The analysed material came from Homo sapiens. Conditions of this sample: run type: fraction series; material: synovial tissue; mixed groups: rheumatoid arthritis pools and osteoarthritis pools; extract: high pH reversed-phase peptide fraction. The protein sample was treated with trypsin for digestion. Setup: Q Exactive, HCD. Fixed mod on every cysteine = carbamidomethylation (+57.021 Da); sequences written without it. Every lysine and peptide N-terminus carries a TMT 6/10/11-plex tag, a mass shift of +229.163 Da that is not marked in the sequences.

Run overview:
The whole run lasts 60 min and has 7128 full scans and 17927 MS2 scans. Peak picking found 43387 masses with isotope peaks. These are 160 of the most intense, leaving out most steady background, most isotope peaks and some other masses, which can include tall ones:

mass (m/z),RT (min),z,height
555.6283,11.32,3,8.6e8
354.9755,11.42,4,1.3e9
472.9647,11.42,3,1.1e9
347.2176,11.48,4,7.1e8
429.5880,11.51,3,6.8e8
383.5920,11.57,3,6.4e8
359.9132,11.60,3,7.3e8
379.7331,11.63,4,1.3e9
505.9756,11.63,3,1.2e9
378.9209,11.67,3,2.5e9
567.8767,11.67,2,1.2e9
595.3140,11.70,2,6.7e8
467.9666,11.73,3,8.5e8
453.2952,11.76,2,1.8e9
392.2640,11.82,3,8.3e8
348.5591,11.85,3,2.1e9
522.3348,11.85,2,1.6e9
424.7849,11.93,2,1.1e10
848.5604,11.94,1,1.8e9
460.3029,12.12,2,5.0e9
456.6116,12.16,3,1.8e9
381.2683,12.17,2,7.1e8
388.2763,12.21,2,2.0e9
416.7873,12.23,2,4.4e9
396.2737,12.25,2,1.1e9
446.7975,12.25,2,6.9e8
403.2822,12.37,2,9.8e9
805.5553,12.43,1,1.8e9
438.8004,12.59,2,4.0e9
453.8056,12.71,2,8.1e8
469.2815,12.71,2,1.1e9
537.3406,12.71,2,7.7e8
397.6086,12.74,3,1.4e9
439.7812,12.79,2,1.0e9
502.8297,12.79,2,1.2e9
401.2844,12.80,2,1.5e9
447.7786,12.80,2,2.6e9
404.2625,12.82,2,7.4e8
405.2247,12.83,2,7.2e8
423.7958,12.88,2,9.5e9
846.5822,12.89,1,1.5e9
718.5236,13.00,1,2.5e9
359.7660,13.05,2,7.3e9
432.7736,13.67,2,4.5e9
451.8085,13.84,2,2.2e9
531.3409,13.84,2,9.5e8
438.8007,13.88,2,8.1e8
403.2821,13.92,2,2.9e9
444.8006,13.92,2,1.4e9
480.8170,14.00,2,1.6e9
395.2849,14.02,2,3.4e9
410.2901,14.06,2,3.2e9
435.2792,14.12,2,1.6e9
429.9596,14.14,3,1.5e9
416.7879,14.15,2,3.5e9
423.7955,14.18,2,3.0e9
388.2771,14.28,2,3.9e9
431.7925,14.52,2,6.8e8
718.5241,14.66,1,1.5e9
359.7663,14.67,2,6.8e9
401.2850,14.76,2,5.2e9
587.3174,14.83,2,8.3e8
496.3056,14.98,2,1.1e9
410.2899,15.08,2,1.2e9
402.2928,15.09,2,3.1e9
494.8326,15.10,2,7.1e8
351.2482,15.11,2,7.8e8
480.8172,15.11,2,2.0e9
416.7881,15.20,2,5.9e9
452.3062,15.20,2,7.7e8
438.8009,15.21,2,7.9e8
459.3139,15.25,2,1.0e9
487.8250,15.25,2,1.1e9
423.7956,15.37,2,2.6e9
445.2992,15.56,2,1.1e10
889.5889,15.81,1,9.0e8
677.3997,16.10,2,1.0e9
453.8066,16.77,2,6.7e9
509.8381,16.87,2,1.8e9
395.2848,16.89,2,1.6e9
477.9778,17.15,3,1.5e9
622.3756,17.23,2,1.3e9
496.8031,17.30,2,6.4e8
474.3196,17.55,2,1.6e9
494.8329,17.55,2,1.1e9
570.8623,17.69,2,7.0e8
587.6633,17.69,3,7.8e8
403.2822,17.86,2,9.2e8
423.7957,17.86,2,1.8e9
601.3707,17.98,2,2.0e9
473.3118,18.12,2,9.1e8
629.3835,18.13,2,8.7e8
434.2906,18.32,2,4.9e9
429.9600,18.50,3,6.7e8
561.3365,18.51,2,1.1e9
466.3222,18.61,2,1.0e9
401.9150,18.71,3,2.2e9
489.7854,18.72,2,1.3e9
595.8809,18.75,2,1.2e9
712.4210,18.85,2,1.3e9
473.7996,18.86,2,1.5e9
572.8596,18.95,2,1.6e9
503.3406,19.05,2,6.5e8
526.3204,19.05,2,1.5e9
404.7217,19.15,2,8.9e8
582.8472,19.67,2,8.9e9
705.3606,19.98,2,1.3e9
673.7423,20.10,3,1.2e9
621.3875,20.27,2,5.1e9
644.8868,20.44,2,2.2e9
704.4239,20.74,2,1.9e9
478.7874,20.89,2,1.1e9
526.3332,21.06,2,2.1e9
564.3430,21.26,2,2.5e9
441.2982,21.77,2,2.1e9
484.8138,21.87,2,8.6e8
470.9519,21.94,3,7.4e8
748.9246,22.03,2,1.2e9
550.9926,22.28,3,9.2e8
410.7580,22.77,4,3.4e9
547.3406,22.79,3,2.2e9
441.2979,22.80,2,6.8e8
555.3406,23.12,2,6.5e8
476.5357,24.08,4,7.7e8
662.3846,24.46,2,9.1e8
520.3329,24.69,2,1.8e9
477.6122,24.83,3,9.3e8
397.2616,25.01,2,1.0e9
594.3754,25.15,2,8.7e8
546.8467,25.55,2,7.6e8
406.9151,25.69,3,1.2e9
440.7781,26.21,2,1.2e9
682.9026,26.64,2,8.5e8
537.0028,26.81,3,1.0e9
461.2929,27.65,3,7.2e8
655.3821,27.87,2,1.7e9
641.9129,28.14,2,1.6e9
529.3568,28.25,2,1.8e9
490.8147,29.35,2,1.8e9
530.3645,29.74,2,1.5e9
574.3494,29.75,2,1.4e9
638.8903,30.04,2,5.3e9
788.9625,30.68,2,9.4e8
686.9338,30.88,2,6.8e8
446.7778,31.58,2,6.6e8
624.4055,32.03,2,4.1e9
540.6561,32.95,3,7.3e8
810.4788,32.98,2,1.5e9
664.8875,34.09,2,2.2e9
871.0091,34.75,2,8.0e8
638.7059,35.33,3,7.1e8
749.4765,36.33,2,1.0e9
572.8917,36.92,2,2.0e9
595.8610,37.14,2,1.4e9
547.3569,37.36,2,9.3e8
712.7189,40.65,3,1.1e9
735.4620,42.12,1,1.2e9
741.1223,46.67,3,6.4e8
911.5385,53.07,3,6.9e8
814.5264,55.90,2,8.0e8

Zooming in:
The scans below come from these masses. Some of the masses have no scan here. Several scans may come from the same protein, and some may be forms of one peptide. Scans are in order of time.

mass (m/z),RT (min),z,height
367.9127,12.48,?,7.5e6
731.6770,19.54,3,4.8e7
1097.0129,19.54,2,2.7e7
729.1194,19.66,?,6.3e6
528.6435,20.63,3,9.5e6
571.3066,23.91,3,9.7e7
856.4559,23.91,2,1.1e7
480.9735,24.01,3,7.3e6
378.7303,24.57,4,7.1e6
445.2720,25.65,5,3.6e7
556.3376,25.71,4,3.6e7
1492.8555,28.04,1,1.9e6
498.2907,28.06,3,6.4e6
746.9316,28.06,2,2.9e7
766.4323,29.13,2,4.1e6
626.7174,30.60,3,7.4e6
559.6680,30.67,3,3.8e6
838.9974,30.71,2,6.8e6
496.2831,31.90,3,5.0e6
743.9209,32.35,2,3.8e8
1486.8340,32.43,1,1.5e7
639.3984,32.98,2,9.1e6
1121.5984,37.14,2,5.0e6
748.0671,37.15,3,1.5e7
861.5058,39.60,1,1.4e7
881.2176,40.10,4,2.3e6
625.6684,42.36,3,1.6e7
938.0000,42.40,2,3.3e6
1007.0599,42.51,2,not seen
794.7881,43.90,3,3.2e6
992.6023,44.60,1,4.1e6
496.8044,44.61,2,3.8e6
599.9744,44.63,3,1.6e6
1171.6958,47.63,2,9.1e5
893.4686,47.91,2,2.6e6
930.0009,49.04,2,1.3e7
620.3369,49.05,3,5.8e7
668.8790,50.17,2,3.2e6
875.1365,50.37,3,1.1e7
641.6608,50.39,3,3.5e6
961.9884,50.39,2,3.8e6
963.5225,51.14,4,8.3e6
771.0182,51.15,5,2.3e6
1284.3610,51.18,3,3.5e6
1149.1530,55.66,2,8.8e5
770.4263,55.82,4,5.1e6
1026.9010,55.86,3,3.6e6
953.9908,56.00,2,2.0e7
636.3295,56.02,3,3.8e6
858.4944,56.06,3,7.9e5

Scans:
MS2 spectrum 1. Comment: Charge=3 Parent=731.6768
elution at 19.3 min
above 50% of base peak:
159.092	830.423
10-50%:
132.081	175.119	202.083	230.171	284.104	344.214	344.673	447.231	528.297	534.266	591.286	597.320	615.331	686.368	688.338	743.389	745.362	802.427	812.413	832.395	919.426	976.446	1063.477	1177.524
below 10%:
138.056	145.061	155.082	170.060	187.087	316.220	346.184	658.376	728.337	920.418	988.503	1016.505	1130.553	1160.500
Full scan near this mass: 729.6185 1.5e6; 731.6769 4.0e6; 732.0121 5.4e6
What it could be:
1) NPSSAGSWNSGSSGPGSTGNR [firm]
Protein: Fibrinogen alpha chain (FGA, P02671)
Identified fragments:
- 145.061: int GS
- 155.082: int GP
- 159.092: immonium W
- 175.119: y(1)
- 202.083: int NS
- 230.171: cleaved tag
- 316.220: a(1)
- 344.214: b(1)
- 344.673: y(7)(2+)
- 346.184: y(3)
- 447.231: y(4)
- 528.297: b(3)
- 534.266: y(5)
- 591.286: y(6)
- 597.320: b(4)-18
- 615.331: b(4)
- 658.376: a(5)
- 686.368: b(5)
- 688.338: y(7)
- 728.337: y(8)-17
- 743.389: b(6)
- 745.362: y(8)
- 802.427: a(7)
- 812.413: b(7)-18
- 830.423: b(7)
- 832.395: y(9)
- 919.426: y(10)
- 976.446: y(11)
- 988.503: a(8)
- 1016.505: b(8)
- 1063.477: y(12)
- 1130.553: b(9)
- 1160.500: y(13)-17
- 1177.524: y(13)

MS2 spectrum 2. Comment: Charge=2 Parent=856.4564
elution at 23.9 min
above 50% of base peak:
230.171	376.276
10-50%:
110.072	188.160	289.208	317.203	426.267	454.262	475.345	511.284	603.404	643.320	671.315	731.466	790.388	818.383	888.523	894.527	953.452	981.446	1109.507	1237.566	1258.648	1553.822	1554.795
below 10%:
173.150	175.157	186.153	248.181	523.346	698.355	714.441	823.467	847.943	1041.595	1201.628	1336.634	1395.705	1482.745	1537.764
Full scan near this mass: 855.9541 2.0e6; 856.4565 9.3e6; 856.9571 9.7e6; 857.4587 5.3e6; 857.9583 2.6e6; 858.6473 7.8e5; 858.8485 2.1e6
What it could be:
1) SHGCFYQQVK [firm]
Protein: Alpha-2-macroglobulin (A2M, P01023)
Identified fragments:
- 110.072: immonium H
- 230.171: cleaved tag
- 289.208: a(1)
- 317.203: b(1)
- 376.276: y(1)
- 426.267: a(2)
- 454.262: b(2)
- 475.345: y(2)
- 511.284: b(3)
- 603.404: y(3)
- 643.320: a(4)
- 671.315: b(4)
- 698.355: y(9)(2+)
- 714.441: y(4)-17
- 731.466: y(4)
- 790.388: a(5)
- 818.383: b(5)
- 847.943: precursor-17(2+)
- 894.527: y(5)
- 953.452: a(6)
- 981.446: b(6)
- 1041.595: y(6)
- 1109.507: b(7)
- 1201.628: y(7)
- 1237.566: b(8)
- 1258.648: y(8)
- 1336.634: b(9)
- 1395.705: y(9)

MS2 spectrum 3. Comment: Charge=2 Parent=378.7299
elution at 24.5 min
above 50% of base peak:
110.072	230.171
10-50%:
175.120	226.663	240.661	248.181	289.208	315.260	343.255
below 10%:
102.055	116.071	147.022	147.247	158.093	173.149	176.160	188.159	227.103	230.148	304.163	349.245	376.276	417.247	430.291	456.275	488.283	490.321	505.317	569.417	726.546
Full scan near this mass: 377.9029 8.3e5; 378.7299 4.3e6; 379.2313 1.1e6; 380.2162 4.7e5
What it could be: none found

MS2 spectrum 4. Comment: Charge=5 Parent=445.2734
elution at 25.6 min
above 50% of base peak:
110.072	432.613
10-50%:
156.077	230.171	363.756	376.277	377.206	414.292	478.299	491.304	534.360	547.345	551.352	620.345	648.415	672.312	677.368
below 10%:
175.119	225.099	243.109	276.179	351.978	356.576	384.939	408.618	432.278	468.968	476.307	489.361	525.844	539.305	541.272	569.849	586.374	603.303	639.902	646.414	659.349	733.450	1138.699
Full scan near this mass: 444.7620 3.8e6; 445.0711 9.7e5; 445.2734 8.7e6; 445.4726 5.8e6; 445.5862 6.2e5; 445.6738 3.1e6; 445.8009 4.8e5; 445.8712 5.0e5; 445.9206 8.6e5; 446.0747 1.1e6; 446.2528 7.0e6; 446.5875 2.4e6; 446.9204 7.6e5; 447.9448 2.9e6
What it could be:
1) RKPLNIDHLGEDK [firm]
Protein: Troponin T, fast skeletal muscle (TNNT3, P45378)
Identified fragments:
- 110.072: immonium H
- 230.171: cleaved tag
- 356.576: b(5)(3+)
- 363.756: b(2)-17(2+)
- 376.277: y(1)
- 432.613: b(7)(3+)
- 478.299: b(8)(3+)
- 491.304: y(2)
- 525.844: b(5)-17(2+)
- 534.360: b(5)(2+)
- 620.345: y(3)
- 639.902: b(7)-17(2+)
- 648.415: b(7)(2+)
- 677.368: y(4)

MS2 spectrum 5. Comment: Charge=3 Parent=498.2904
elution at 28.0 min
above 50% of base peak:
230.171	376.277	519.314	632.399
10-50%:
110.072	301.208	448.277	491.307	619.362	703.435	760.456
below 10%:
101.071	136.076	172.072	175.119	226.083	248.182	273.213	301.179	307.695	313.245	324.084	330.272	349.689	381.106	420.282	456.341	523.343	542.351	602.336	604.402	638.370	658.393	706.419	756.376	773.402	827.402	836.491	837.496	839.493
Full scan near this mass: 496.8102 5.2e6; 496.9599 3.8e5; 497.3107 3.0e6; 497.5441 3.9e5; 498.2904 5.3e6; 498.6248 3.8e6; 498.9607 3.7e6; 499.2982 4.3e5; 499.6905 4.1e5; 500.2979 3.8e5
What it could be:
1) AFALAGNQDK [firm]
Protein: Alpha-2-macroglobulin (A2M, P01023)
Identified fragments:
- 101.071: immonium Q
- 172.072: int GN
- 230.171: cleaved tag
- 273.213: a(1)
- 301.179: y(3)-18(2+)
- 301.208: b(1)
- 376.277: y(1)
- 420.282: a(2)
- 448.277: b(2)
- 491.307: y(2)
- 519.314: b(3)
- 602.336: y(3)-17
- 604.402: a(4)
- 619.362: y(3)
- 632.399: b(4)
- 703.435: b(5)
- 760.456: b(6)
- 773.402: y(5)-17

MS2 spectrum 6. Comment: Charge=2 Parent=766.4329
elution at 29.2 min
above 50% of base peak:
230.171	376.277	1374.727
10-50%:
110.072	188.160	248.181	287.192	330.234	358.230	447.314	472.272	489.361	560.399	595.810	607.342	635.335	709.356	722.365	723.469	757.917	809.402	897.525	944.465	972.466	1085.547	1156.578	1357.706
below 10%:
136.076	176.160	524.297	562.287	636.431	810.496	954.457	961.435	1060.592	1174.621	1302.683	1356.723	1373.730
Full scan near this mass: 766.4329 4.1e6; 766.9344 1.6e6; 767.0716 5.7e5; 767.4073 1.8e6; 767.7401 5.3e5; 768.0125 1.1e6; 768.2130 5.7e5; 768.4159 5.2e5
What it could be:
1) GANYSSYLAK [firm]
Protein: Troponin T, fast skeletal muscle (TNNT3, P45378)
Identified fragments:
- 136.076: immonium Y
- 230.171: cleaved tag
- 287.192: b(1)
- 330.234: a(2)
- 358.230: b(2)
- 376.277: y(1)
- 447.314: y(2)
- 472.272: b(3)
- 560.399: y(3)
- 607.342: a(4)
- 635.335: b(4)
- 722.365: b(5)
- 723.469: y(4)
- 757.917: precursor-17(2+)
- 809.402: b(6)
- 810.496: y(5)
- 897.525: y(6)
- 944.465: a(7)
- 954.457: b(7)-18
- 972.466: b(7)
- 1060.592: y(7)
- 1085.547: b(8)
- 1156.578: b(9)
- 1174.621: y(8)

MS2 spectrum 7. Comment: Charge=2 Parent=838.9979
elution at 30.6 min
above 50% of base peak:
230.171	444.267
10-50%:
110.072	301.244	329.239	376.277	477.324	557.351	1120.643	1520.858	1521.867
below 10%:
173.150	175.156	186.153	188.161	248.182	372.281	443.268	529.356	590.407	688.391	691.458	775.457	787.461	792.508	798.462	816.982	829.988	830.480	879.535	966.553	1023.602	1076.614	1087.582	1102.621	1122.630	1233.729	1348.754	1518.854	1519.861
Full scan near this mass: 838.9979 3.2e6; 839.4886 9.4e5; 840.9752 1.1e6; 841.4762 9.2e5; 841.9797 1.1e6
What it could be:
1) VDLPGSSTTLTK [firm]
Protein: Sorbin and SH3 domain-containing protein 2 (SORBS2, O94875)
Identified fragments:
- 230.171: cleaved tag
- 301.244: a(1)
- 329.239: b(1)
- 376.277: y(1)
- 444.267: b(2)
- 477.324: y(2)
- 529.356: a(3)
- 557.351: b(3)
- 590.407: y(3)
- 691.458: y(4)
- 792.508: y(5)
- 798.462: b(6)
- 829.988: precursor-18(2+)
- 830.480: precursor-17(2+)
- 879.535: y(6)
- 1023.602: y(8)
- 1087.582: b(9)
- 1102.621: y(9)-18
- 1120.643: y(9)
- 1233.729: y(10)
- 1348.754: y(11)

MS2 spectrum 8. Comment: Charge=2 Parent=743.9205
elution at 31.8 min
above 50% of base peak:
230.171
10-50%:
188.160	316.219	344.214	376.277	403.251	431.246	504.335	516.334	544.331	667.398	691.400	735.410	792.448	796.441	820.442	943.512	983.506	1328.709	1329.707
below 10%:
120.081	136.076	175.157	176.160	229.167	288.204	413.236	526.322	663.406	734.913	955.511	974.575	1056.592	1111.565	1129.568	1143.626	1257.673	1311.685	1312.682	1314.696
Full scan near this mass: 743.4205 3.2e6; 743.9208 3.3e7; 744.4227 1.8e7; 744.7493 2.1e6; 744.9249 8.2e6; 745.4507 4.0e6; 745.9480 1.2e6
What it could be:
1) NSLFEYQK [firm]
Protein: Fibrinogen alpha chain (FGA, P02671)
Identified fragments:
- 120.081: immonium F
- 136.076: immonium Y
- 230.171: cleaved tag
- 316.219: a(1)
- 344.214: b(1)
- 376.277: y(1)
- 403.251: a(2)
- 413.236: b(2)-18
- 431.246: b(2)
- 504.335: y(2)
- 516.334: a(3)
- 526.322: b(3)-18
- 544.331: b(3)
- 663.406: a(4)
- 667.398: y(3)
- 691.400: b(4)
- 734.913: precursor-18(2+)
- 735.410: precursor-17(2+)
- 792.448: a(5)
- 796.441: y(4)
- 820.442: b(5)
- 943.512: y(5)
- 955.511: a(6)
- 983.506: b(6)
- 1056.592: y(6)
- 1111.565: b(7)
- 1143.626: y(7)

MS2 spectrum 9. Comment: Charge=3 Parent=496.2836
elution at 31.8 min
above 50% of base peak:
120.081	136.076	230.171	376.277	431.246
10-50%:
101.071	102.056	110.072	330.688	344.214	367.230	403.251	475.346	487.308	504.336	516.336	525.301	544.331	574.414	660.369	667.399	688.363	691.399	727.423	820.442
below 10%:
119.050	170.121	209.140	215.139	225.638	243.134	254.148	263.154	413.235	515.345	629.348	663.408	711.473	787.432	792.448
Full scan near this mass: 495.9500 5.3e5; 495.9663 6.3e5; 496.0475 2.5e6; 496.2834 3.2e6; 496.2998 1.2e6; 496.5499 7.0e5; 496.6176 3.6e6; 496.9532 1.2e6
The same neutral mass as scan 8, in a different charge state and at about the same time. Recurring here: that scan's b(1), b(2), b(3), b(4), b(5), y(1), y(2) and y(3).
What it could be:
1) NSLFEYQK [firm]
Protein: Fibrinogen alpha chain (FGA, P02671)
Identified fragments:
- 101.071: immonium Q
- 102.056: immonium E
- 120.081: immonium F
- 136.076: immonium Y
- 230.171: cleaved tag
- 344.214: b(1)
- 376.277: y(1)
- 403.251: a(2)
- 413.235: b(2)-18
- 431.246: b(2)
- 487.308: y(2)-17
- 504.336: y(2)
- 516.336: a(3)
- 544.331: b(3)
- 663.408: a(4)
- 667.399: y(3)
- 691.399: b(4)
- 792.448: a(5)
- 820.442: b(5)
Further peaks fit a co-eluting peptide: HTGYVIELQHVVK [z=4] - y(2) 475.346, b(3) 525.301, y(3) 574.414, b(4) 688.363, y(4) 711.473, b(5) 787.432

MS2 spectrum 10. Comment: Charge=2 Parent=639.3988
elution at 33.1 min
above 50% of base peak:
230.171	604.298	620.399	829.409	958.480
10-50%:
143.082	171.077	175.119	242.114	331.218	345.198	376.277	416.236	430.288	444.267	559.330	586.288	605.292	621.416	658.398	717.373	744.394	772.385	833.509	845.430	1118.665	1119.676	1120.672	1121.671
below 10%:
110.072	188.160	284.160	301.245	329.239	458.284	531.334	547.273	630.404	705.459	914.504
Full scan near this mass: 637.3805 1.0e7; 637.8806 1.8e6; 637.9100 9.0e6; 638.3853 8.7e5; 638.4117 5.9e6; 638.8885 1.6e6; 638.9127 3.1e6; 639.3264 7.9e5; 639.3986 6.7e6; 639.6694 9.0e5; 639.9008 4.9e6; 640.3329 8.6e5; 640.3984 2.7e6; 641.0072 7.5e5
What it could be:
1) TVEVPFK [good]
Protein: GMP reductase 2 (GMPR2, Q9P2T1)
Identified fragments:
- 230.171: cleaved tag
- 331.218: b(1)
- 376.277: y(1)
- 430.288: b(2)
- 531.334: a(3)
- 559.330: b(3)
- 620.399: y(3)
- 630.404: a(4)
- 658.398: b(4)

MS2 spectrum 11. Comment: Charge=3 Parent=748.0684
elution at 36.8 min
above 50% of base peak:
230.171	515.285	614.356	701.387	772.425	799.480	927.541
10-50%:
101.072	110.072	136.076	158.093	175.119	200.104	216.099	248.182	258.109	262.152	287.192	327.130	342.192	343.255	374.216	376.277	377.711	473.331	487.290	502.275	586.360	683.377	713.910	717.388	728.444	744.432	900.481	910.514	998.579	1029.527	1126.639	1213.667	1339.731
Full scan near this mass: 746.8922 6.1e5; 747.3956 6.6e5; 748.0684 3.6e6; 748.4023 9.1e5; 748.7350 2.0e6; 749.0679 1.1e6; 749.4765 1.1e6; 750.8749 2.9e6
What it could be:
1) GPMVSAQESQAQAILQQAR [firm]
Protein: Collagen alpha-1(V) chain (COL5A1, P20908)
Identified fragments:
- 101.072: immonium Q
- 158.093: y(1)-17
- 175.119: y(1)
- 200.104: int AQ
- 216.099: int SQ
- 230.171: cleaved tag
- 258.109: int QE
- 287.192: b(1)
- 374.216: y(3)
- 487.290: a(3)
- 502.275: y(4)
- 515.285: b(3)
- 586.360: a(4)
- 614.356: b(4)
- 683.377: b(5)-18
- 701.387: b(5)
- 728.444: y(6)
- 744.432: a(6)
- 772.425: b(6)
- 799.480: y(7)
- 900.481: b(7)
- 910.514: y(8)-17
- 927.541: y(8)
- 998.579: y(9)
- 1029.527: b(8)
- 1126.639: y(10)
- 1213.667: y(11)

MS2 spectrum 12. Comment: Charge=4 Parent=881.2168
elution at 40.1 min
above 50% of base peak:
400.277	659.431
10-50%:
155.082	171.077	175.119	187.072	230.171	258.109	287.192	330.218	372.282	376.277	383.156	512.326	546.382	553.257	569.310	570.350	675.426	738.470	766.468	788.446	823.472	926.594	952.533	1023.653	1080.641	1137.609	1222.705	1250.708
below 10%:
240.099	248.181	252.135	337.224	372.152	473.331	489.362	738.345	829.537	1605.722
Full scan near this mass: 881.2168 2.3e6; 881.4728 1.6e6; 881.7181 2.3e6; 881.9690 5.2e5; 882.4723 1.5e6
What it could be:
1) GIP[+15.9949]GPVGEQGLP[+15.9949]GSP[+15.9949]GPDGPP[+15.9949]GPMGPPGLP[+15.9949]GLK [tentative]
2) GIP[+15.9949]GPVGEQGLP[+15.9949]GSP[+15.9949]GPDGPPGPM[+15.9949]GPPGLP[+15.9949]GLK [speculative]
Too few site-determining ions to place the modification firmly.
Protein: Collagen alpha-1(V) chain (COL5A1, P20908), if the peptide is right
Identified fragments for the leading candidate:
- 155.082: int GP
- 171.077: int P[+15.9949]G
- 187.072: int GE
- 230.171: cleaved tag
- 240.099: int EQ-18
- 252.135: int GPP
- 258.109: int EQ
- 287.192: b(1)
- 330.218: y(4)(2+)
- 372.152: int GEQG
- 372.282: a(2)
- 376.277: y(1)
- 383.156: int P[+15.9949]GPD
- 400.277: b(2)
- 489.362: y(2)
- 512.326: y(8)(2+)
- 546.382: y(3)
- 570.350: b(4)
- 659.431: y(4)
- 738.470: a(6)
- 766.468: b(6)
- 788.446: y(14)(2+)
- 829.537: y(6)
- 926.594: y(7)
- 952.533: b(8)
- 1023.653: y(8)
- 1137.609: b(10)
- 1222.705: a(11)
- 1250.708: b(11)

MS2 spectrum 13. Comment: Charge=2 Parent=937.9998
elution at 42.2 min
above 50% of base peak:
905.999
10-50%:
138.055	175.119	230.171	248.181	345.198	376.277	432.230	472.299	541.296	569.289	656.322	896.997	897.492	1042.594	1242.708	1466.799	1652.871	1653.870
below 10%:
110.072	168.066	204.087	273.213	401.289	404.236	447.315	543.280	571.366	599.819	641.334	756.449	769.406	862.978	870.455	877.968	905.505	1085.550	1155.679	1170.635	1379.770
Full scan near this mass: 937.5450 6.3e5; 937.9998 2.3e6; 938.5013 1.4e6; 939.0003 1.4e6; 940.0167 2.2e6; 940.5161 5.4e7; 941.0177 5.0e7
What it could be:
1) DSHSLTTNIM[+15.9949]EILR [firm]
Protein: Fibrinogen alpha chain (FGA, P02671)
Identified fragments:
- 110.072: immonium H
- 175.119: y(1)
- 230.171: cleaved tag
- 345.198: b(1)
- 401.289: y(3)
- 404.236: a(2)
- 432.230: b(2)
- 541.296: a(3)
- 543.280: b(8)(2+)
- 569.289: b(3)
- 599.819: b(9)(2+)
- 656.322: b(4)
- 769.406: b(5)
- 870.455: b(6)
- 905.999: precursor-64(2+)
- 1042.594: y(9)-64
- 1085.550: b(8)
- 1155.679: y(10)-64
- 1242.708: y(11)-64
- 1379.770: y(12)-64
- 1466.799: y(13)-64

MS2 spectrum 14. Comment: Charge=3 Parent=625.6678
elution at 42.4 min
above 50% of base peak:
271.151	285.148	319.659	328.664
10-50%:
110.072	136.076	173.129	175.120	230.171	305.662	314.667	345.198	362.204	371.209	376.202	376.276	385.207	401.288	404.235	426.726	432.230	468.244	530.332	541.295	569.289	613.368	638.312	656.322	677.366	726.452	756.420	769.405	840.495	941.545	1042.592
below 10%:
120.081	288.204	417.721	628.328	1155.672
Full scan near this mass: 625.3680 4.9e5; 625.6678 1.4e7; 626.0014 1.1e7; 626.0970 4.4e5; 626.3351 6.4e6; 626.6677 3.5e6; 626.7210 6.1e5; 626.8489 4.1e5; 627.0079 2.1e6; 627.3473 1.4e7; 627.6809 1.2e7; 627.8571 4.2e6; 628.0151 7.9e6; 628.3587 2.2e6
The same neutral mass as scan 13, in a different charge state and at about the same time. Recurring here: that scan's b(1), b(2), b(3), b(4), b(5), y(1) and y(3).
What it could be:
1) DSHSLTTNIM[+15.9949]EILR [firm]
Protein: Fibrinogen alpha chain (FGA, P02671)
Identified fragments:
- 110.072: immonium H
- 175.120: y(1)
- 230.171: cleaved tag
- 285.148: b(3)(2+)
- 288.204: y(2)
- 319.659: b(4)-18(2+)
- 328.664: b(4)(2+)
- 345.198: b(1)
- 376.202: b(5)-18(2+)
- 385.207: b(5)(2+)
- 401.288: y(3)
- 404.235: a(2)
- 426.726: b(6)-18(2+)
- 432.230: b(2)
- 530.332: y(4)
- 541.295: a(3)
- 569.289: b(3)
- 613.368: y(5)-64
- 628.328: a(4)
- 638.312: b(4)-18
- 656.322: b(4)
- 677.366: y(5)
- 726.452: y(6)-64
- 769.405: b(5)
- 840.495: y(7)-64
- 941.545: y(8)-64
- 1042.592: y(9)-64
- 1155.672: y(10)-64

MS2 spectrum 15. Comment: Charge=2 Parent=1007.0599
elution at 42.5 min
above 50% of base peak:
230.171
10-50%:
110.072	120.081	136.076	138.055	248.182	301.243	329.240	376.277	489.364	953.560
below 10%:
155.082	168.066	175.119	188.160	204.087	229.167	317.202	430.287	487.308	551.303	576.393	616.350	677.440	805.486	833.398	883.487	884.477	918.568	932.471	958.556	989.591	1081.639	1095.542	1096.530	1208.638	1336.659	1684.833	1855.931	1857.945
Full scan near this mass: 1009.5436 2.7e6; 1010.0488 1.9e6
What it could be:
1) VTGEGCVYLQTSLK [firm]
Protein: Alpha-2-macroglobulin (A2M, P01023)
Identified fragments:
- 136.076: immonium Y
- 230.171: cleaved tag
- 301.243: a(1)
- 329.240: b(1)
- 376.277: y(1)
- 430.287: b(2)
- 487.308: b(3)
- 489.364: y(2)
- 576.393: y(3)
- 616.350: b(4)
- 677.440: y(4)
- 805.486: y(5)
- 833.398: b(6)
- 918.568: y(6)
- 932.471: b(7)
- 1081.639: y(7)
- 1095.542: b(8)
- 1208.638: b(9)
- 1336.659: b(10)

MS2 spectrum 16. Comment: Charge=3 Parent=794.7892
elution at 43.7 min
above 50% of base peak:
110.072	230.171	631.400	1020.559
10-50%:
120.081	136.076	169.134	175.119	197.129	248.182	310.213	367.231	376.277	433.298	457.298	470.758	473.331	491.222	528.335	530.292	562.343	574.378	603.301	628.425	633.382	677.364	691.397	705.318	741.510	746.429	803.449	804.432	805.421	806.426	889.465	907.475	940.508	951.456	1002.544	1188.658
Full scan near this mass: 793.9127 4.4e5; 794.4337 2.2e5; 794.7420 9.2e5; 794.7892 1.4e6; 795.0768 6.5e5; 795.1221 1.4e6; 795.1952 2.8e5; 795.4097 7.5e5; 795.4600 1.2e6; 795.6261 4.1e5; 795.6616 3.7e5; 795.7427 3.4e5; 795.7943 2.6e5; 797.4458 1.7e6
What it could be:
1) NLAYDTLPVLIHGN[+0.9840]GPTK [firm]
Protein: Procollagen-lysine,2-oxoglutarate 5-dioxygenase 1 (PLOD1, Q02809)
Identified fragments:
- 110.072: immonium H
- 136.076: immonium Y
- 169.134: int PV-28
- 197.129: int PV
- 230.171: cleaved tag
- 310.213: int LPV
- 376.277: y(1)
- 457.298: b(2)
- 470.758: y(7)(2+)
- 528.335: b(3)
- 574.378: y(3)
- 631.400: y(4)
- 633.382: y(10)(2+)
- 691.397: b(4)
- 746.429: y(5)
- 803.449: y(6)
- 806.426: b(5)
- 889.465: b(6)-18
- 907.475: b(6)
- 940.508: y(7)
- 1002.544: b(7)-18
- 1020.559: b(7)

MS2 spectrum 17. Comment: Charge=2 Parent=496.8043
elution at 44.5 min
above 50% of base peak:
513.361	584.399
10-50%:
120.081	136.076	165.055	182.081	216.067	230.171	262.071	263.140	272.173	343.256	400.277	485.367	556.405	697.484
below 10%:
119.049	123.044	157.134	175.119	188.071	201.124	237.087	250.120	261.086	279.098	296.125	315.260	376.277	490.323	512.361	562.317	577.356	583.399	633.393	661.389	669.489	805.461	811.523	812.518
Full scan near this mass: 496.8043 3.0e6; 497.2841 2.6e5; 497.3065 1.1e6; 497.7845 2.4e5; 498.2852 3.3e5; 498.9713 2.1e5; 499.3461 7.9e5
What it could be:
1) LGLALNY [firm]
Protein: 14-3-3 protein gamma (YWHAG, P61981)
Identified fragments:
- 136.076: immonium Y
- 182.081: y(1)
- 230.171: cleaved tag
- 279.098: y(2)-17
- 296.125: y(2)
- 315.260: a(1)
- 343.256: b(1)
- 400.277: b(2)
- 485.367: a(3)
- 513.361: b(3)
- 556.405: a(4)
- 584.399: b(4)
- 669.489: a(5)
- 697.484: b(5)
- 811.523: b(6)

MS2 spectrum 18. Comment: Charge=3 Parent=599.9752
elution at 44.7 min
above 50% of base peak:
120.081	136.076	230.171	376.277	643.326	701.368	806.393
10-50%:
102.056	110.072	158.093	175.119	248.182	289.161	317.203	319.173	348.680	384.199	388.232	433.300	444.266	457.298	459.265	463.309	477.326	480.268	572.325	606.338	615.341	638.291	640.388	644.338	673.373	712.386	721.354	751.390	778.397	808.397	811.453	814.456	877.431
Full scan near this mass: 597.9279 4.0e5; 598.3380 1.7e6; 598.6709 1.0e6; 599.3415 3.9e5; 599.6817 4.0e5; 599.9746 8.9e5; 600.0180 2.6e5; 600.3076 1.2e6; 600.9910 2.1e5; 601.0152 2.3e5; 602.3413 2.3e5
What it could be:
1) SYYYAISDFAVGGR [firm]
Protein: Laminin subunit gamma-1 (LAMC1, P11047)
Identified fragments:
- 120.081: immonium F
- 136.076: immonium Y
- 158.093: y(1)-17
- 175.119: y(1)
- 230.171: cleaved tag
- 289.161: y(3)
- 317.203: b(1)
- 388.232: y(4)
- 459.265: y(5)
- 480.268: b(2)
- 606.338: y(6)
- 615.341: a(3)
- 643.326: b(3)
- 721.354: y(7)
- 778.397: a(4)
- 806.393: b(4)
- 808.397: y(8)
- 877.431: b(5)

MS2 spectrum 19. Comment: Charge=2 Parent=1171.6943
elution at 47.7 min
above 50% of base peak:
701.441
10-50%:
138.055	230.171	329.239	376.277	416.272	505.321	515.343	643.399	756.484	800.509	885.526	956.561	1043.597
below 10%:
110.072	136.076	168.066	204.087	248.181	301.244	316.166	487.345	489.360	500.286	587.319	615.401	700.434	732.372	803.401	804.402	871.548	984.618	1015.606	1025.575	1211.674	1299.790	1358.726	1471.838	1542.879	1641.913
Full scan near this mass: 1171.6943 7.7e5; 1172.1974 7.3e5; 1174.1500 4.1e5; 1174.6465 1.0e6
What it could be:
1) VSVQLEASPAFLAVPVEK [firm]
Protein: Alpha-2-macroglobulin (A2M, P01023)
Identified fragments:
- 230.171: cleaved tag
- 301.244: a(1)
- 316.166: int PAF
- 329.239: b(1)
- 376.277: y(1)
- 416.272: b(2)
- 487.345: a(3)
- 500.286: int PAFLA
- 505.321: y(2)
- 515.343: b(3)
- 615.401: a(4)
- 643.399: b(4)
- 701.441: y(4)
- 756.484: b(5)
- 800.509: y(5)
- 871.548: y(6)
- 885.526: b(6)
- 956.561: b(7)
- 1015.606: a(8)
- 1043.597: b(8)
- 1299.790: y(10)
- 1471.838: b(12)
- 1542.879: b(13)

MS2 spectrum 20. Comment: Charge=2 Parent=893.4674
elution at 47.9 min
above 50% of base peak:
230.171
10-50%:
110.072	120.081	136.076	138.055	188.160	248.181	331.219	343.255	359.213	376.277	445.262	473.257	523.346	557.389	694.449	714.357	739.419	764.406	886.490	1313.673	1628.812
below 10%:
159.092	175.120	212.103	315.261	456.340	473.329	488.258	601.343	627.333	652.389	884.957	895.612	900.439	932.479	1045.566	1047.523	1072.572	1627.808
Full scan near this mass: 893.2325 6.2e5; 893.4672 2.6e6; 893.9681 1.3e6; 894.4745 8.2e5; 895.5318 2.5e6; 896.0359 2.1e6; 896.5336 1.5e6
What it could be:
1) ENPGSWFSEFK [firm]
Protein: Collagen alpha-1(V) chain (COL5A1, P20908)
Identified fragments:
- 120.081: immonium F
- 159.092: immonium W
- 212.103: int NP
- 230.171: cleaved tag
- 331.219: a(1)
- 359.213: b(1)
- 376.277: y(1)
- 445.262: a(2)
- 473.257: b(2)
- 523.346: y(2)
- 627.333: b(4)
- 652.389: y(3)
- 714.357: b(5)
- 739.419: y(4)
- 884.957: precursor-17(2+)
- 886.490: y(5)
- 900.439: b(6)
- 1047.523: b(7)
- 1072.572: y(6)
- 1313.673: y(9)

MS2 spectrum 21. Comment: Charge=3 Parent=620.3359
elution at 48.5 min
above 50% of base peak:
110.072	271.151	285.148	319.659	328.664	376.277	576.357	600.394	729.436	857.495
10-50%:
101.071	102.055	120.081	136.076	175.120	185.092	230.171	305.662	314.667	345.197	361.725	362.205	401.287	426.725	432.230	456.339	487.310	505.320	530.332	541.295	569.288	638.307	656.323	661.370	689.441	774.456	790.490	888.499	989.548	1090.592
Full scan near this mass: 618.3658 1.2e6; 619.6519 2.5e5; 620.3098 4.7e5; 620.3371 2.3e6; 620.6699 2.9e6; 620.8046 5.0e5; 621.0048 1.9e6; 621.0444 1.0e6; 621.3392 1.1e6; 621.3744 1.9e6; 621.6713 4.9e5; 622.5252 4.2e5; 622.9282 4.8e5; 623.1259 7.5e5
Relative to scan 14, this peptide measures about 16.00 Da lighter. Recurring here: that scan's b(2), b(3), b(3)(2+), b(4), b(4)(2+), y(1), y(3) and y(4). Shifted by that mass: that scan's y(5) to 661.370.
What it could be:
1) DSHSLTTNIMEILR [firm]
Protein: Fibrinogen alpha chain (FGA, P02671)
Identified fragments:
- 102.055: immonium E
- 110.072: immonium H
- 175.120: y(1)
- 230.171: cleaved tag
- 285.148: b(3)(2+)
- 319.659: b(4)-18(2+)
- 328.664: b(4)(2+)
- 345.197: b(1)
- 401.287: y(3)
- 426.725: b(6)-18(2+)
- 432.230: b(2)
- 530.332: y(4)
- 541.295: a(3)
- 569.288: b(3)
- 638.307: b(4)-18
- 656.323: b(4)
- 661.370: y(5)
- 774.456: y(6)
- 888.499: y(7)
- 989.548: y(8)
- 1090.592: y(9)

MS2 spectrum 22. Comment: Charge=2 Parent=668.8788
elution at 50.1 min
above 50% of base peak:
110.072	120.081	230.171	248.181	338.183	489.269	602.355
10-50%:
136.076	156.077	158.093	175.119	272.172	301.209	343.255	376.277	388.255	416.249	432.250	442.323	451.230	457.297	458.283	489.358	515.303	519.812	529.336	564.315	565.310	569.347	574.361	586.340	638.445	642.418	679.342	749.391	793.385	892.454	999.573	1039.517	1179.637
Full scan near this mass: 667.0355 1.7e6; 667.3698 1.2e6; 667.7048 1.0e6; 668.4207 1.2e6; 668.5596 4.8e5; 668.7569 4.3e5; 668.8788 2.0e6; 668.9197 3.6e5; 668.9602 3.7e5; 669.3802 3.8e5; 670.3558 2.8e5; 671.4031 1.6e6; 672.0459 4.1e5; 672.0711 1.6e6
What it could be:
1) WILLEDYR [firm]
Protein: Adenosine deaminase 2 (ADA2, Q9NZK5)
Identified fragments:
- 136.076: immonium Y
- 158.093: y(1)-17
- 175.119: y(1)
- 230.171: cleaved tag
- 338.183: y(2)
- 388.255: a(1)
- 416.249: b(1)
- 529.336: b(2)
- 642.418: b(3)
- 999.573: b(6)

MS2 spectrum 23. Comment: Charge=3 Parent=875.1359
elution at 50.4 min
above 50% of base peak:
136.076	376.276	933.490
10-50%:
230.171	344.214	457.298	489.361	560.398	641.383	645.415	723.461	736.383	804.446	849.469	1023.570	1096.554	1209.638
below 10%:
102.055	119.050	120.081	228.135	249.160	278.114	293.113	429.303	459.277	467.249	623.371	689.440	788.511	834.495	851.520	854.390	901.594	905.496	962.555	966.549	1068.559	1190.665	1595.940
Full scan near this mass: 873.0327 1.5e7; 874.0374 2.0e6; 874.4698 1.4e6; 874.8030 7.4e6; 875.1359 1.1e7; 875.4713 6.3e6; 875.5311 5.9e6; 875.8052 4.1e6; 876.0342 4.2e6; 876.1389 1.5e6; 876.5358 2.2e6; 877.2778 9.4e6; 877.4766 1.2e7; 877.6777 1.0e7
What it could be: not identified

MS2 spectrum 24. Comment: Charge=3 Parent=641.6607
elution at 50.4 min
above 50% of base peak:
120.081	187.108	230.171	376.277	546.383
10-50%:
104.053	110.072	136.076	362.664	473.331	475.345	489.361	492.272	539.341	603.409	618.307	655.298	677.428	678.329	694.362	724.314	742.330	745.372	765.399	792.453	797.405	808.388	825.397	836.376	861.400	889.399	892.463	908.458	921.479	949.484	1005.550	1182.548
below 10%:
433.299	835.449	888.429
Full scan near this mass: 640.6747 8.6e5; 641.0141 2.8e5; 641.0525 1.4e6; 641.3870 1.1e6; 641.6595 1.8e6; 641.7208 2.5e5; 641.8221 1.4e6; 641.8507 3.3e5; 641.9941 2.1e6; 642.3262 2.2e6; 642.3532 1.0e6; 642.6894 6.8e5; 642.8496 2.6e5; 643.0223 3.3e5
What it could be:
1) DM[+15.9949]YSFLEDMGLK [firm]
Protein: Alpha-2-macroglobulin (A2M, P01023)
Identified fragments:
- 104.053: immonium M
- 120.081: immonium F
- 136.076: immonium Y
- 230.171: cleaved tag
- 376.277: y(1)
- 489.361: y(2)
- 546.383: y(3)
- 655.298: b(3)
- 677.428: y(4)
- 678.329: b(4)-64
- 724.314: b(4)-18
- 742.330: b(4)
- 792.453: y(5)
- 825.397: b(5)-64
- 861.400: a(5)
- 889.399: b(5)
- 1182.548: b(8)-64

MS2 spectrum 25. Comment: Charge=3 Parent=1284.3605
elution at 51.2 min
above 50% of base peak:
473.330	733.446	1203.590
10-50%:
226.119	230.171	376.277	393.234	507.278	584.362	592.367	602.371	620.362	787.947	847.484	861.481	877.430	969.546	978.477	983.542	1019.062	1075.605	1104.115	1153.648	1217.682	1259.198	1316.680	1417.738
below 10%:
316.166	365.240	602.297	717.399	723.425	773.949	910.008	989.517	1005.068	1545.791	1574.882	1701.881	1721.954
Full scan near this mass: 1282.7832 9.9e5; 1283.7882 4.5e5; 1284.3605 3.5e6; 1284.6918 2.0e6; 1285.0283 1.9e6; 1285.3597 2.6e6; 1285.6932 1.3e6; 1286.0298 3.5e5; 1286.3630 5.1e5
What it could be:
1) YNILPEKEEFPFALGVQTLPQTCDEPK [firm]
Protein: Alpha-2-macroglobulin (A2M, P01023)
Identified fragments:
- 226.119: int PQ
- 230.171: cleaved tag
- 316.166: int PFA
- 365.240: a(1)
- 376.277: y(1)
- 393.234: b(1)
- 473.330: y(2)
- 507.278: b(2)
- 584.362: y(3)-18
- 592.367: a(3)
- 602.297: y(8)(2+)
- 602.371: y(3)
- 620.362: b(3)
- 717.399: y(4)
- 723.425: b(8)(2+)
- 733.446: b(4)
- 787.947: b(9)(2+)
- 861.481: b(10)(2+)
- 877.430: y(5)
- 910.008: b(11)(2+)
- 978.477: y(6)
- 983.542: b(12)(2+)
- 989.517: int PEKEEF
- 1019.062: b(13)(2+)
- 1075.605: b(14)(2+)
- 1104.115: b(15)(2+)
- 1153.648: b(16)(2+)
- 1203.590: y(8)
- 1217.682: b(17)(2+)
- 1259.198: b(18)-18(2+)
- 1316.680: y(9)
- 1545.791: y(11)
- 1574.882: b(9)
- 1701.881: y(13)
- 1721.954: b(10)

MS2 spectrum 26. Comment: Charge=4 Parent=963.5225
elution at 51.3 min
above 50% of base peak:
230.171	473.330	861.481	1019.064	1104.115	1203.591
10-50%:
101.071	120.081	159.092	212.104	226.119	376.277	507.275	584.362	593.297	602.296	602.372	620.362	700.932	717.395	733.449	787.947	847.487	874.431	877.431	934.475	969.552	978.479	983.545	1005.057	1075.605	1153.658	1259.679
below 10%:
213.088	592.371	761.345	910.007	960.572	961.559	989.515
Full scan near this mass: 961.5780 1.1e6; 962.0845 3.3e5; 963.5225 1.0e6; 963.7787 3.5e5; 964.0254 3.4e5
Same neutral mass as scan 25, at another charge and at about the same time. Shared peaks include that scan's y(1), y(2), y(3), y(4), y(5), y(6), y(8) and y(8)(2+).
What it could be:
1) YNILPEKEEFPFALGVQTLPQTCDEPK [firm]
Protein: Alpha-2-macroglobulin (A2M, P01023)
Identified fragments:
- 101.071: immonium Q
- 120.081: immonium F
- 226.119: int PQ
- 230.171: cleaved tag
- 376.277: y(1)
- 473.330: y(2)
- 507.275: b(2)
- 584.362: y(3)-18
- 592.371: a(3)
- 593.297: y(8)-18(2+)
- 602.296: y(8)(2+)
- 602.372: y(3)
- 620.362: b(3)
- 717.395: y(4)
- 733.449: b(4)
- 787.947: b(9)(2+)
- 861.481: b(10)(2+)
- 877.431: y(5)
- 910.007: b(11)(2+)
- 978.479: y(6)
- 983.545: b(12)(2+)
- 989.515: int PEKEEF
- 1019.064: b(13)(2+)
- 1075.605: b(14)(2+)
- 1104.115: b(15)(2+)
- 1153.658: b(16)(2+)
- 1203.591: y(8)
- 1259.679: b(18)-17(2+)

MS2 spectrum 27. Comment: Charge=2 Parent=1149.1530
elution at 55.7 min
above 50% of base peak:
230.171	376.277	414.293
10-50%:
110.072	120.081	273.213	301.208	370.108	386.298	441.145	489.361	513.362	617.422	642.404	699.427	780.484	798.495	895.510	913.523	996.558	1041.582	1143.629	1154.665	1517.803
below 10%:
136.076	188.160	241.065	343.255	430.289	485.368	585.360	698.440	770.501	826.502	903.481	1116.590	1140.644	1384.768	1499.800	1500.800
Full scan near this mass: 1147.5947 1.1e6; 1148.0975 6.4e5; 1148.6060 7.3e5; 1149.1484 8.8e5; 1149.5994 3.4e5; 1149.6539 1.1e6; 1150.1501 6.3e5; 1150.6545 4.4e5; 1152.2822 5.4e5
What it could be:
1) ALVEGVDQLFTDYQIK [good]
Protein: Complement C5 (C5, P01031)
Identified fragments:
- 120.081: immonium F
- 136.076: immonium Y
- 230.171: cleaved tag
- 273.213: a(1)
- 301.208: b(1)
- 376.277: y(1)
- 386.298: a(2)
- 414.293: b(2)
- 485.368: a(3)
- 489.361: y(2)
- 513.362: b(3)
- 617.422: y(3)
- 642.404: b(4)
- 699.427: b(5)
- 770.501: a(6)
- 780.484: y(4)
- 798.495: b(6)
- 895.510: y(5)
- 913.523: b(7)
- 996.558: y(6)
- 1041.582: b(8)
- 1140.644: precursor-17(2+)
- 1143.629: y(7)
- 1154.665: b(9)
- 1384.768: y(9)
- 1499.800: y(10)
- 1500.800: y(10) isotope
- 1517.803: b(12)

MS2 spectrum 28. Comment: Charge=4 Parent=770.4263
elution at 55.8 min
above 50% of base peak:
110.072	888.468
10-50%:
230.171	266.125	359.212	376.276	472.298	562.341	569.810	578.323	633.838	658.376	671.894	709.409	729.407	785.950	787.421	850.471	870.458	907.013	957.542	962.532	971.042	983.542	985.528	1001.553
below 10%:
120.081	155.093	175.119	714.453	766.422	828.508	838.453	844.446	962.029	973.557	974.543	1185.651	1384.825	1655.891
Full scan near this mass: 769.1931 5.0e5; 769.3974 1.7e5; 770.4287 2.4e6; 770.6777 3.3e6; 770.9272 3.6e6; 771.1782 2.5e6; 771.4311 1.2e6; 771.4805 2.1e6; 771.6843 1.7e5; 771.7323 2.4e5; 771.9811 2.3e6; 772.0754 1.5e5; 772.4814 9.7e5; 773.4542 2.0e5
What it could be:
1) ELWETLHQLEIDKFEFGEK [firm]
Protein: Troponin T, fast skeletal muscle (TNNT3, P45378)
Identified fragments:
- 110.072: immonium H
- 120.081: immonium F
- 230.171: cleaved tag
- 266.125: int HQ
- 359.212: b(1)
- 376.276: y(1)
- 472.298: b(2)
- 562.341: y(3)
- 569.810: b(7)(2+)
- 633.838: b(8)(2+)
- 658.376: b(3)
- 671.894: y(7)(2+)
- 709.409: y(4)
- 729.407: y(8)(2+)
- 785.950: y(9)(2+)
- 787.421: b(4)
- 838.453: y(5)
- 850.471: y(10)(2+)
- 870.458: b(5)-18
- 888.468: b(5)
- 907.013: y(11)(2+)
- 962.029: y(12)-18(2+)
- 962.532: y(12)-17(2+)
- 971.042: y(12)(2+)
- 973.557: a(6)
- 983.542: b(6)-18
- 985.528: y(6)
- 1001.553: b(6)
- 1185.651: b(15)(2+)

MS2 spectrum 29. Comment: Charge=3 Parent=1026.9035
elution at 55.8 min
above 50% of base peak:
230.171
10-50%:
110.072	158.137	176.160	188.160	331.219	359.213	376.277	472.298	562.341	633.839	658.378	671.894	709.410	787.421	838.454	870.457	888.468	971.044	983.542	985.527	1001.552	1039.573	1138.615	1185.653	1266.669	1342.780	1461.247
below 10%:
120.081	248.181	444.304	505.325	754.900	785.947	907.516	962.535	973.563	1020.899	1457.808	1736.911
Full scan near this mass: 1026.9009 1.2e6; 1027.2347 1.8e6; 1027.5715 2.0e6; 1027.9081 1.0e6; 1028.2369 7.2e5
The same neutral mass as scan 28, at another charge and at about the same time. Recurring here: that scan's y(1), y(3), y(4), y(5), y(6), y(7)(2+), y(9)(2+) and y(12)(2+).
What it could be:
1) ELWETLHQLEIDKFEFGEK [firm]
Protein: Troponin T, fast skeletal muscle (TNNT3, P45378)
Identified fragments:
- 110.072: immonium H
- 120.081: immonium F
- 230.171: cleaved tag
- 331.219: a(1)
- 359.213: b(1)
- 376.277: y(1)
- 444.304: a(2)
- 472.298: b(2)
- 505.325: y(2)
- 562.341: y(3)
- 633.839: b(8)(2+)
- 658.378: b(3)
- 671.894: y(7)(2+)
- 709.410: y(4)
- 754.900: b(10)(2+)
- 785.947: y(9)(2+)
- 787.421: b(4)
- 838.454: y(5)
- 870.457: b(5)-18
- 888.468: b(5)
- 962.535: y(12)-17(2+)
- 971.044: y(12)(2+)
- 973.563: a(6)
- 983.542: b(6)-18
- 985.527: y(6)
- 1001.552: b(6)
- 1020.899: precursor-18(3+)
- 1039.573: y(13)(2+)
- 1138.615: b(7)
- 1185.653: b(15)(2+)
- 1266.669: b(8)
- 1342.780: y(7)
- 1457.808: y(8)
- 1736.911: b(12)

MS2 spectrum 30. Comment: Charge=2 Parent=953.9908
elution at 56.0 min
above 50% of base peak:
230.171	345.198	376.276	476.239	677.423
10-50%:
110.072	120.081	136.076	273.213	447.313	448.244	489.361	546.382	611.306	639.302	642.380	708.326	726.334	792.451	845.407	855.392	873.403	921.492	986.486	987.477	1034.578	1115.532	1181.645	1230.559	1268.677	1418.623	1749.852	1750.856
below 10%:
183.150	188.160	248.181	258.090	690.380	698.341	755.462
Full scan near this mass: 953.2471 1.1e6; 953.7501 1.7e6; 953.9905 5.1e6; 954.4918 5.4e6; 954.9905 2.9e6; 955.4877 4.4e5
Relative to scan 24, the neutral mass is about 15.99 Da lighter. The peaks in common include scan 24's y(1), y(2), y(3), y(4) and y(5). Moved by the same mass: that scan's b(3) to 639.302, b(4) to 726.334, b(5) to 873.403.
What it could be:
1) DMYSFLEDMGLK [firm]
Protein: Alpha-2-macroglobulin (A2M, P01023)
Identified fragments:
- 120.081: immonium F
- 136.076: immonium Y
- 230.171: cleaved tag
- 345.198: b(1)
- 376.276: y(1)
- 448.244: a(2)
- 476.239: b(2)
- 489.361: y(2)
- 546.382: y(3)
- 611.306: a(3)
- 639.302: b(3)
- 677.423: y(4)
- 698.341: a(4)
- 708.326: b(4)-18
- 726.334: b(4)
- 792.451: y(5)
- 845.407: a(5)
- 855.392: b(5)-18
- 873.403: b(5)
- 921.492: y(6)
- 986.486: b(6)
- 1034.578: y(7)
- 1115.532: b(7)
- 1181.645: y(8)
- 1230.559: b(8)
- 1268.677: y(9)
- 1418.623: b(10)

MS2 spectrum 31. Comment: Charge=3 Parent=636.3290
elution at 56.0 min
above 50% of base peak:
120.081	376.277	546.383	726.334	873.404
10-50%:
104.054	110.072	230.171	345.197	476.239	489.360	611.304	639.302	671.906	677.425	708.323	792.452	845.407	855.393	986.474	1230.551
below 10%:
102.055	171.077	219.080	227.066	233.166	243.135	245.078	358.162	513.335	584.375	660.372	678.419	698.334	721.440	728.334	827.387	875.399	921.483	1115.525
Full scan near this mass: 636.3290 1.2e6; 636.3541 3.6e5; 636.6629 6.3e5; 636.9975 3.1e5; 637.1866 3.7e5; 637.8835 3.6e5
Same neutral mass as scan 30, at another charge and at about the same time. Shared peaks include scan 30's b(7), b(8), y(1), y(2), y(3), y(4), y(5) and y(6).
What it could be:
1) DMYSFLEDMGLK [firm]
Protein: Alpha-2-macroglobulin (A2M, P01023)
Identified fragments:
- 102.055: immonium E
- 104.054: immonium M
- 120.081: immonium F
- 227.066: int ED-18
- 230.171: cleaved tag
- 243.135: int LE
- 245.078: int ED
- 345.197: b(1)
- 358.162: int LED
- 376.277: y(1)
- 476.239: b(2)
- 489.360: y(2)
- 546.383: y(3)
- 611.304: a(3)
- 639.302: b(3)
- 677.425: y(4)
- 708.323: b(4)-18
- 726.334: b(4)
- 792.452: y(5)
- 845.407: a(5)
- 855.393: b(5)-18
- 873.404: b(5)
- 921.483: y(6)
- 986.474: b(6)
- 1115.525: b(7)
- 1230.551: b(8)

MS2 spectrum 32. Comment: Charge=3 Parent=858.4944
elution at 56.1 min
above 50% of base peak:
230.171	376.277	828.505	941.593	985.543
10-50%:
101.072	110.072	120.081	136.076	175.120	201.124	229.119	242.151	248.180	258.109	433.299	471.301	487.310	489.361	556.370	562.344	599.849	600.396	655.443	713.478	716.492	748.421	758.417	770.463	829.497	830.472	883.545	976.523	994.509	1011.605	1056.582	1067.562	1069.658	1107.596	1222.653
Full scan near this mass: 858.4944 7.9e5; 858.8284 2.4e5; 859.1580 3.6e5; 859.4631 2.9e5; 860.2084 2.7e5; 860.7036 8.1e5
What it could be:
1) VNIVDLQQVINVDLIHIENR [good]
Protein: E3 UFM1-protein ligase 1 (UFL1, O94874)
Identified fragments:
- 101.072: immonium Q
- 110.072: immonium H
- 175.120: y(1)
- 230.171: cleaved tag
- 556.370: b(3)
- 655.443: b(4)
- 770.463: b(5)
- 883.545: b(6)
- 1011.605: b(7)
- 1222.653: y(10)

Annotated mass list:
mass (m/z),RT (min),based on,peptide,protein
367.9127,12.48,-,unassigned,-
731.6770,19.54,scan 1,NPSSAGSWNSGSSGPGSTGNR,FGA
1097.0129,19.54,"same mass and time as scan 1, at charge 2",NPSSAGSWNSGSSGPGSTGNR,FGA
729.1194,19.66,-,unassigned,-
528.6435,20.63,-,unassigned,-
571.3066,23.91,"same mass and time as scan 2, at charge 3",SHGCFYQQVK,A2M
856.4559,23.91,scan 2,SHGCFYQQVK,A2M
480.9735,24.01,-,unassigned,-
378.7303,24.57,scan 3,unassigned,-
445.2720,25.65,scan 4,RKPLNIDHLGEDK,TNNT3
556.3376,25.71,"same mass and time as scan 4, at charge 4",RKPLNIDHLGEDK,TNNT3
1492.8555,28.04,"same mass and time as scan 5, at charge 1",AFALAGNQDK,A2M
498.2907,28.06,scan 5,AFALAGNQDK,A2M
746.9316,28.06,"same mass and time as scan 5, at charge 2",AFALAGNQDK,A2M
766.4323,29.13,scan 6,GANYSSYLAK,TNNT3
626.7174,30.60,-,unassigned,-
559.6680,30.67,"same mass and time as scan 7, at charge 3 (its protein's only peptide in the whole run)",VDLPGSSTTLTK,SORBS2 (rests on one peptide)
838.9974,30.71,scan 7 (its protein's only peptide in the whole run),VDLPGSSTTLTK,SORBS2 (rests on one peptide)
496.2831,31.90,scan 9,NSLFEYQK,FGA
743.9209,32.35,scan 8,NSLFEYQK,FGA
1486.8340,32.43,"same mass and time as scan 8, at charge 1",NSLFEYQK,FGA
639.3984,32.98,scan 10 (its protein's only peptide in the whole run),TVEVPFK,GMPR2 (rests on one peptide)
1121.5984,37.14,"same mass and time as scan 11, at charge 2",GPMVSAQESQAQAILQQAR,COL5A1
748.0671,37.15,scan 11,GPMVSAQESQAQAILQQAR,COL5A1
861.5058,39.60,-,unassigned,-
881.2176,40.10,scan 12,GIP[+15.9949]GPVGEQGLP[+15.9949]GSP[+15.9949]GPDGPP[+15.9949]GPMGPPGLP[+15.9949]GLK (only a guess),"COL5A1, if the peptide is right"
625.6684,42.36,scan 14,DSHSLTTNIM[+15.9949]EILR,FGA
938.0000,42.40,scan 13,DSHSLTTNIM[+15.9949]EILR,FGA
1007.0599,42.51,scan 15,VTGEGCVYLQTSLK,A2M
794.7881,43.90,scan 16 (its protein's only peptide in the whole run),NLAYDTLPVLIHGN[+0.9840]GPTK,PLOD1 (rests on one peptide)
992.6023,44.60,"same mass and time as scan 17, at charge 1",LGLALNY,YWHAG
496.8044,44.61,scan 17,LGLALNY,YWHAG
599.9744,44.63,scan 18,SYYYAISDFAVGGR,LAMC1
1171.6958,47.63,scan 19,VSVQLEASPAFLAVPVEK,A2M
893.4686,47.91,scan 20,ENPGSWFSEFK,COL5A1
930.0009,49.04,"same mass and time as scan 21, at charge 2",DSHSLTTNIMEILR,FGA
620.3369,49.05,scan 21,DSHSLTTNIMEILR,FGA
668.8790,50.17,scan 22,WILLEDYR,ADA2
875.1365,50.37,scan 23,unassigned,-
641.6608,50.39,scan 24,DM[+15.9949]YSFLEDMGLK,A2M
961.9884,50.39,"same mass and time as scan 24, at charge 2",DM[+15.9949]YSFLEDMGLK,A2M
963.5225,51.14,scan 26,YNILPEKEEFPFALGVQTLPQTCDEPK,A2M
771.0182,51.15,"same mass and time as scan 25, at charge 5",YNILPEKEEFPFALGVQTLPQTCDEPK,A2M
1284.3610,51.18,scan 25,YNILPEKEEFPFALGVQTLPQTCDEPK,A2M
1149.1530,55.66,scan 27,ALVEGVDQLFTDYQIK,C5
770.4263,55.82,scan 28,ELWETLHQLEIDKFEFGEK,TNNT3
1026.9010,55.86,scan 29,ELWETLHQLEIDKFEFGEK,TNNT3
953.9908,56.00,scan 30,DMYSFLEDMGLK,A2M
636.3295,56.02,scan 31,DMYSFLEDMGLK,A2M
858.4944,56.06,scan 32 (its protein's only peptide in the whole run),VNIVDLQQVINVDLIHIENR,UFL1 (rests on one peptide)

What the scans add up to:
- Scans 1, 8, 9, 13, 14 and 21: 3 peptides of Fibrinogen alpha chain (FGA, P02671). These scans cover residues 90-97, 101-114 and 288-308 of its 866 residues.
- Scans 2, 5, 15, 19, 24, 25, 26, 30 and 31: 6 peptides of Alpha-2-macroglobulin (A2M, P01023). These scans cover residues 296-305, 665-676, 824-841, 1153-1162 and 1316-1356 of its 1474 residues.
- Scans 4, 6, 28 and 29: 3 peptides of Troponin T, fast skeletal muscle (TNNT3, P45378). These scans cover residues 162-171, 194-206 and 213-231 of its 269 residues.
- Scans 11 and 20: 2 peptides of Collagen alpha-1(V) chain (COL5A1, P20908). These scans cover residues 536-554 and 1698-1708 of its 1838 residues. Scan 12 may belong here too.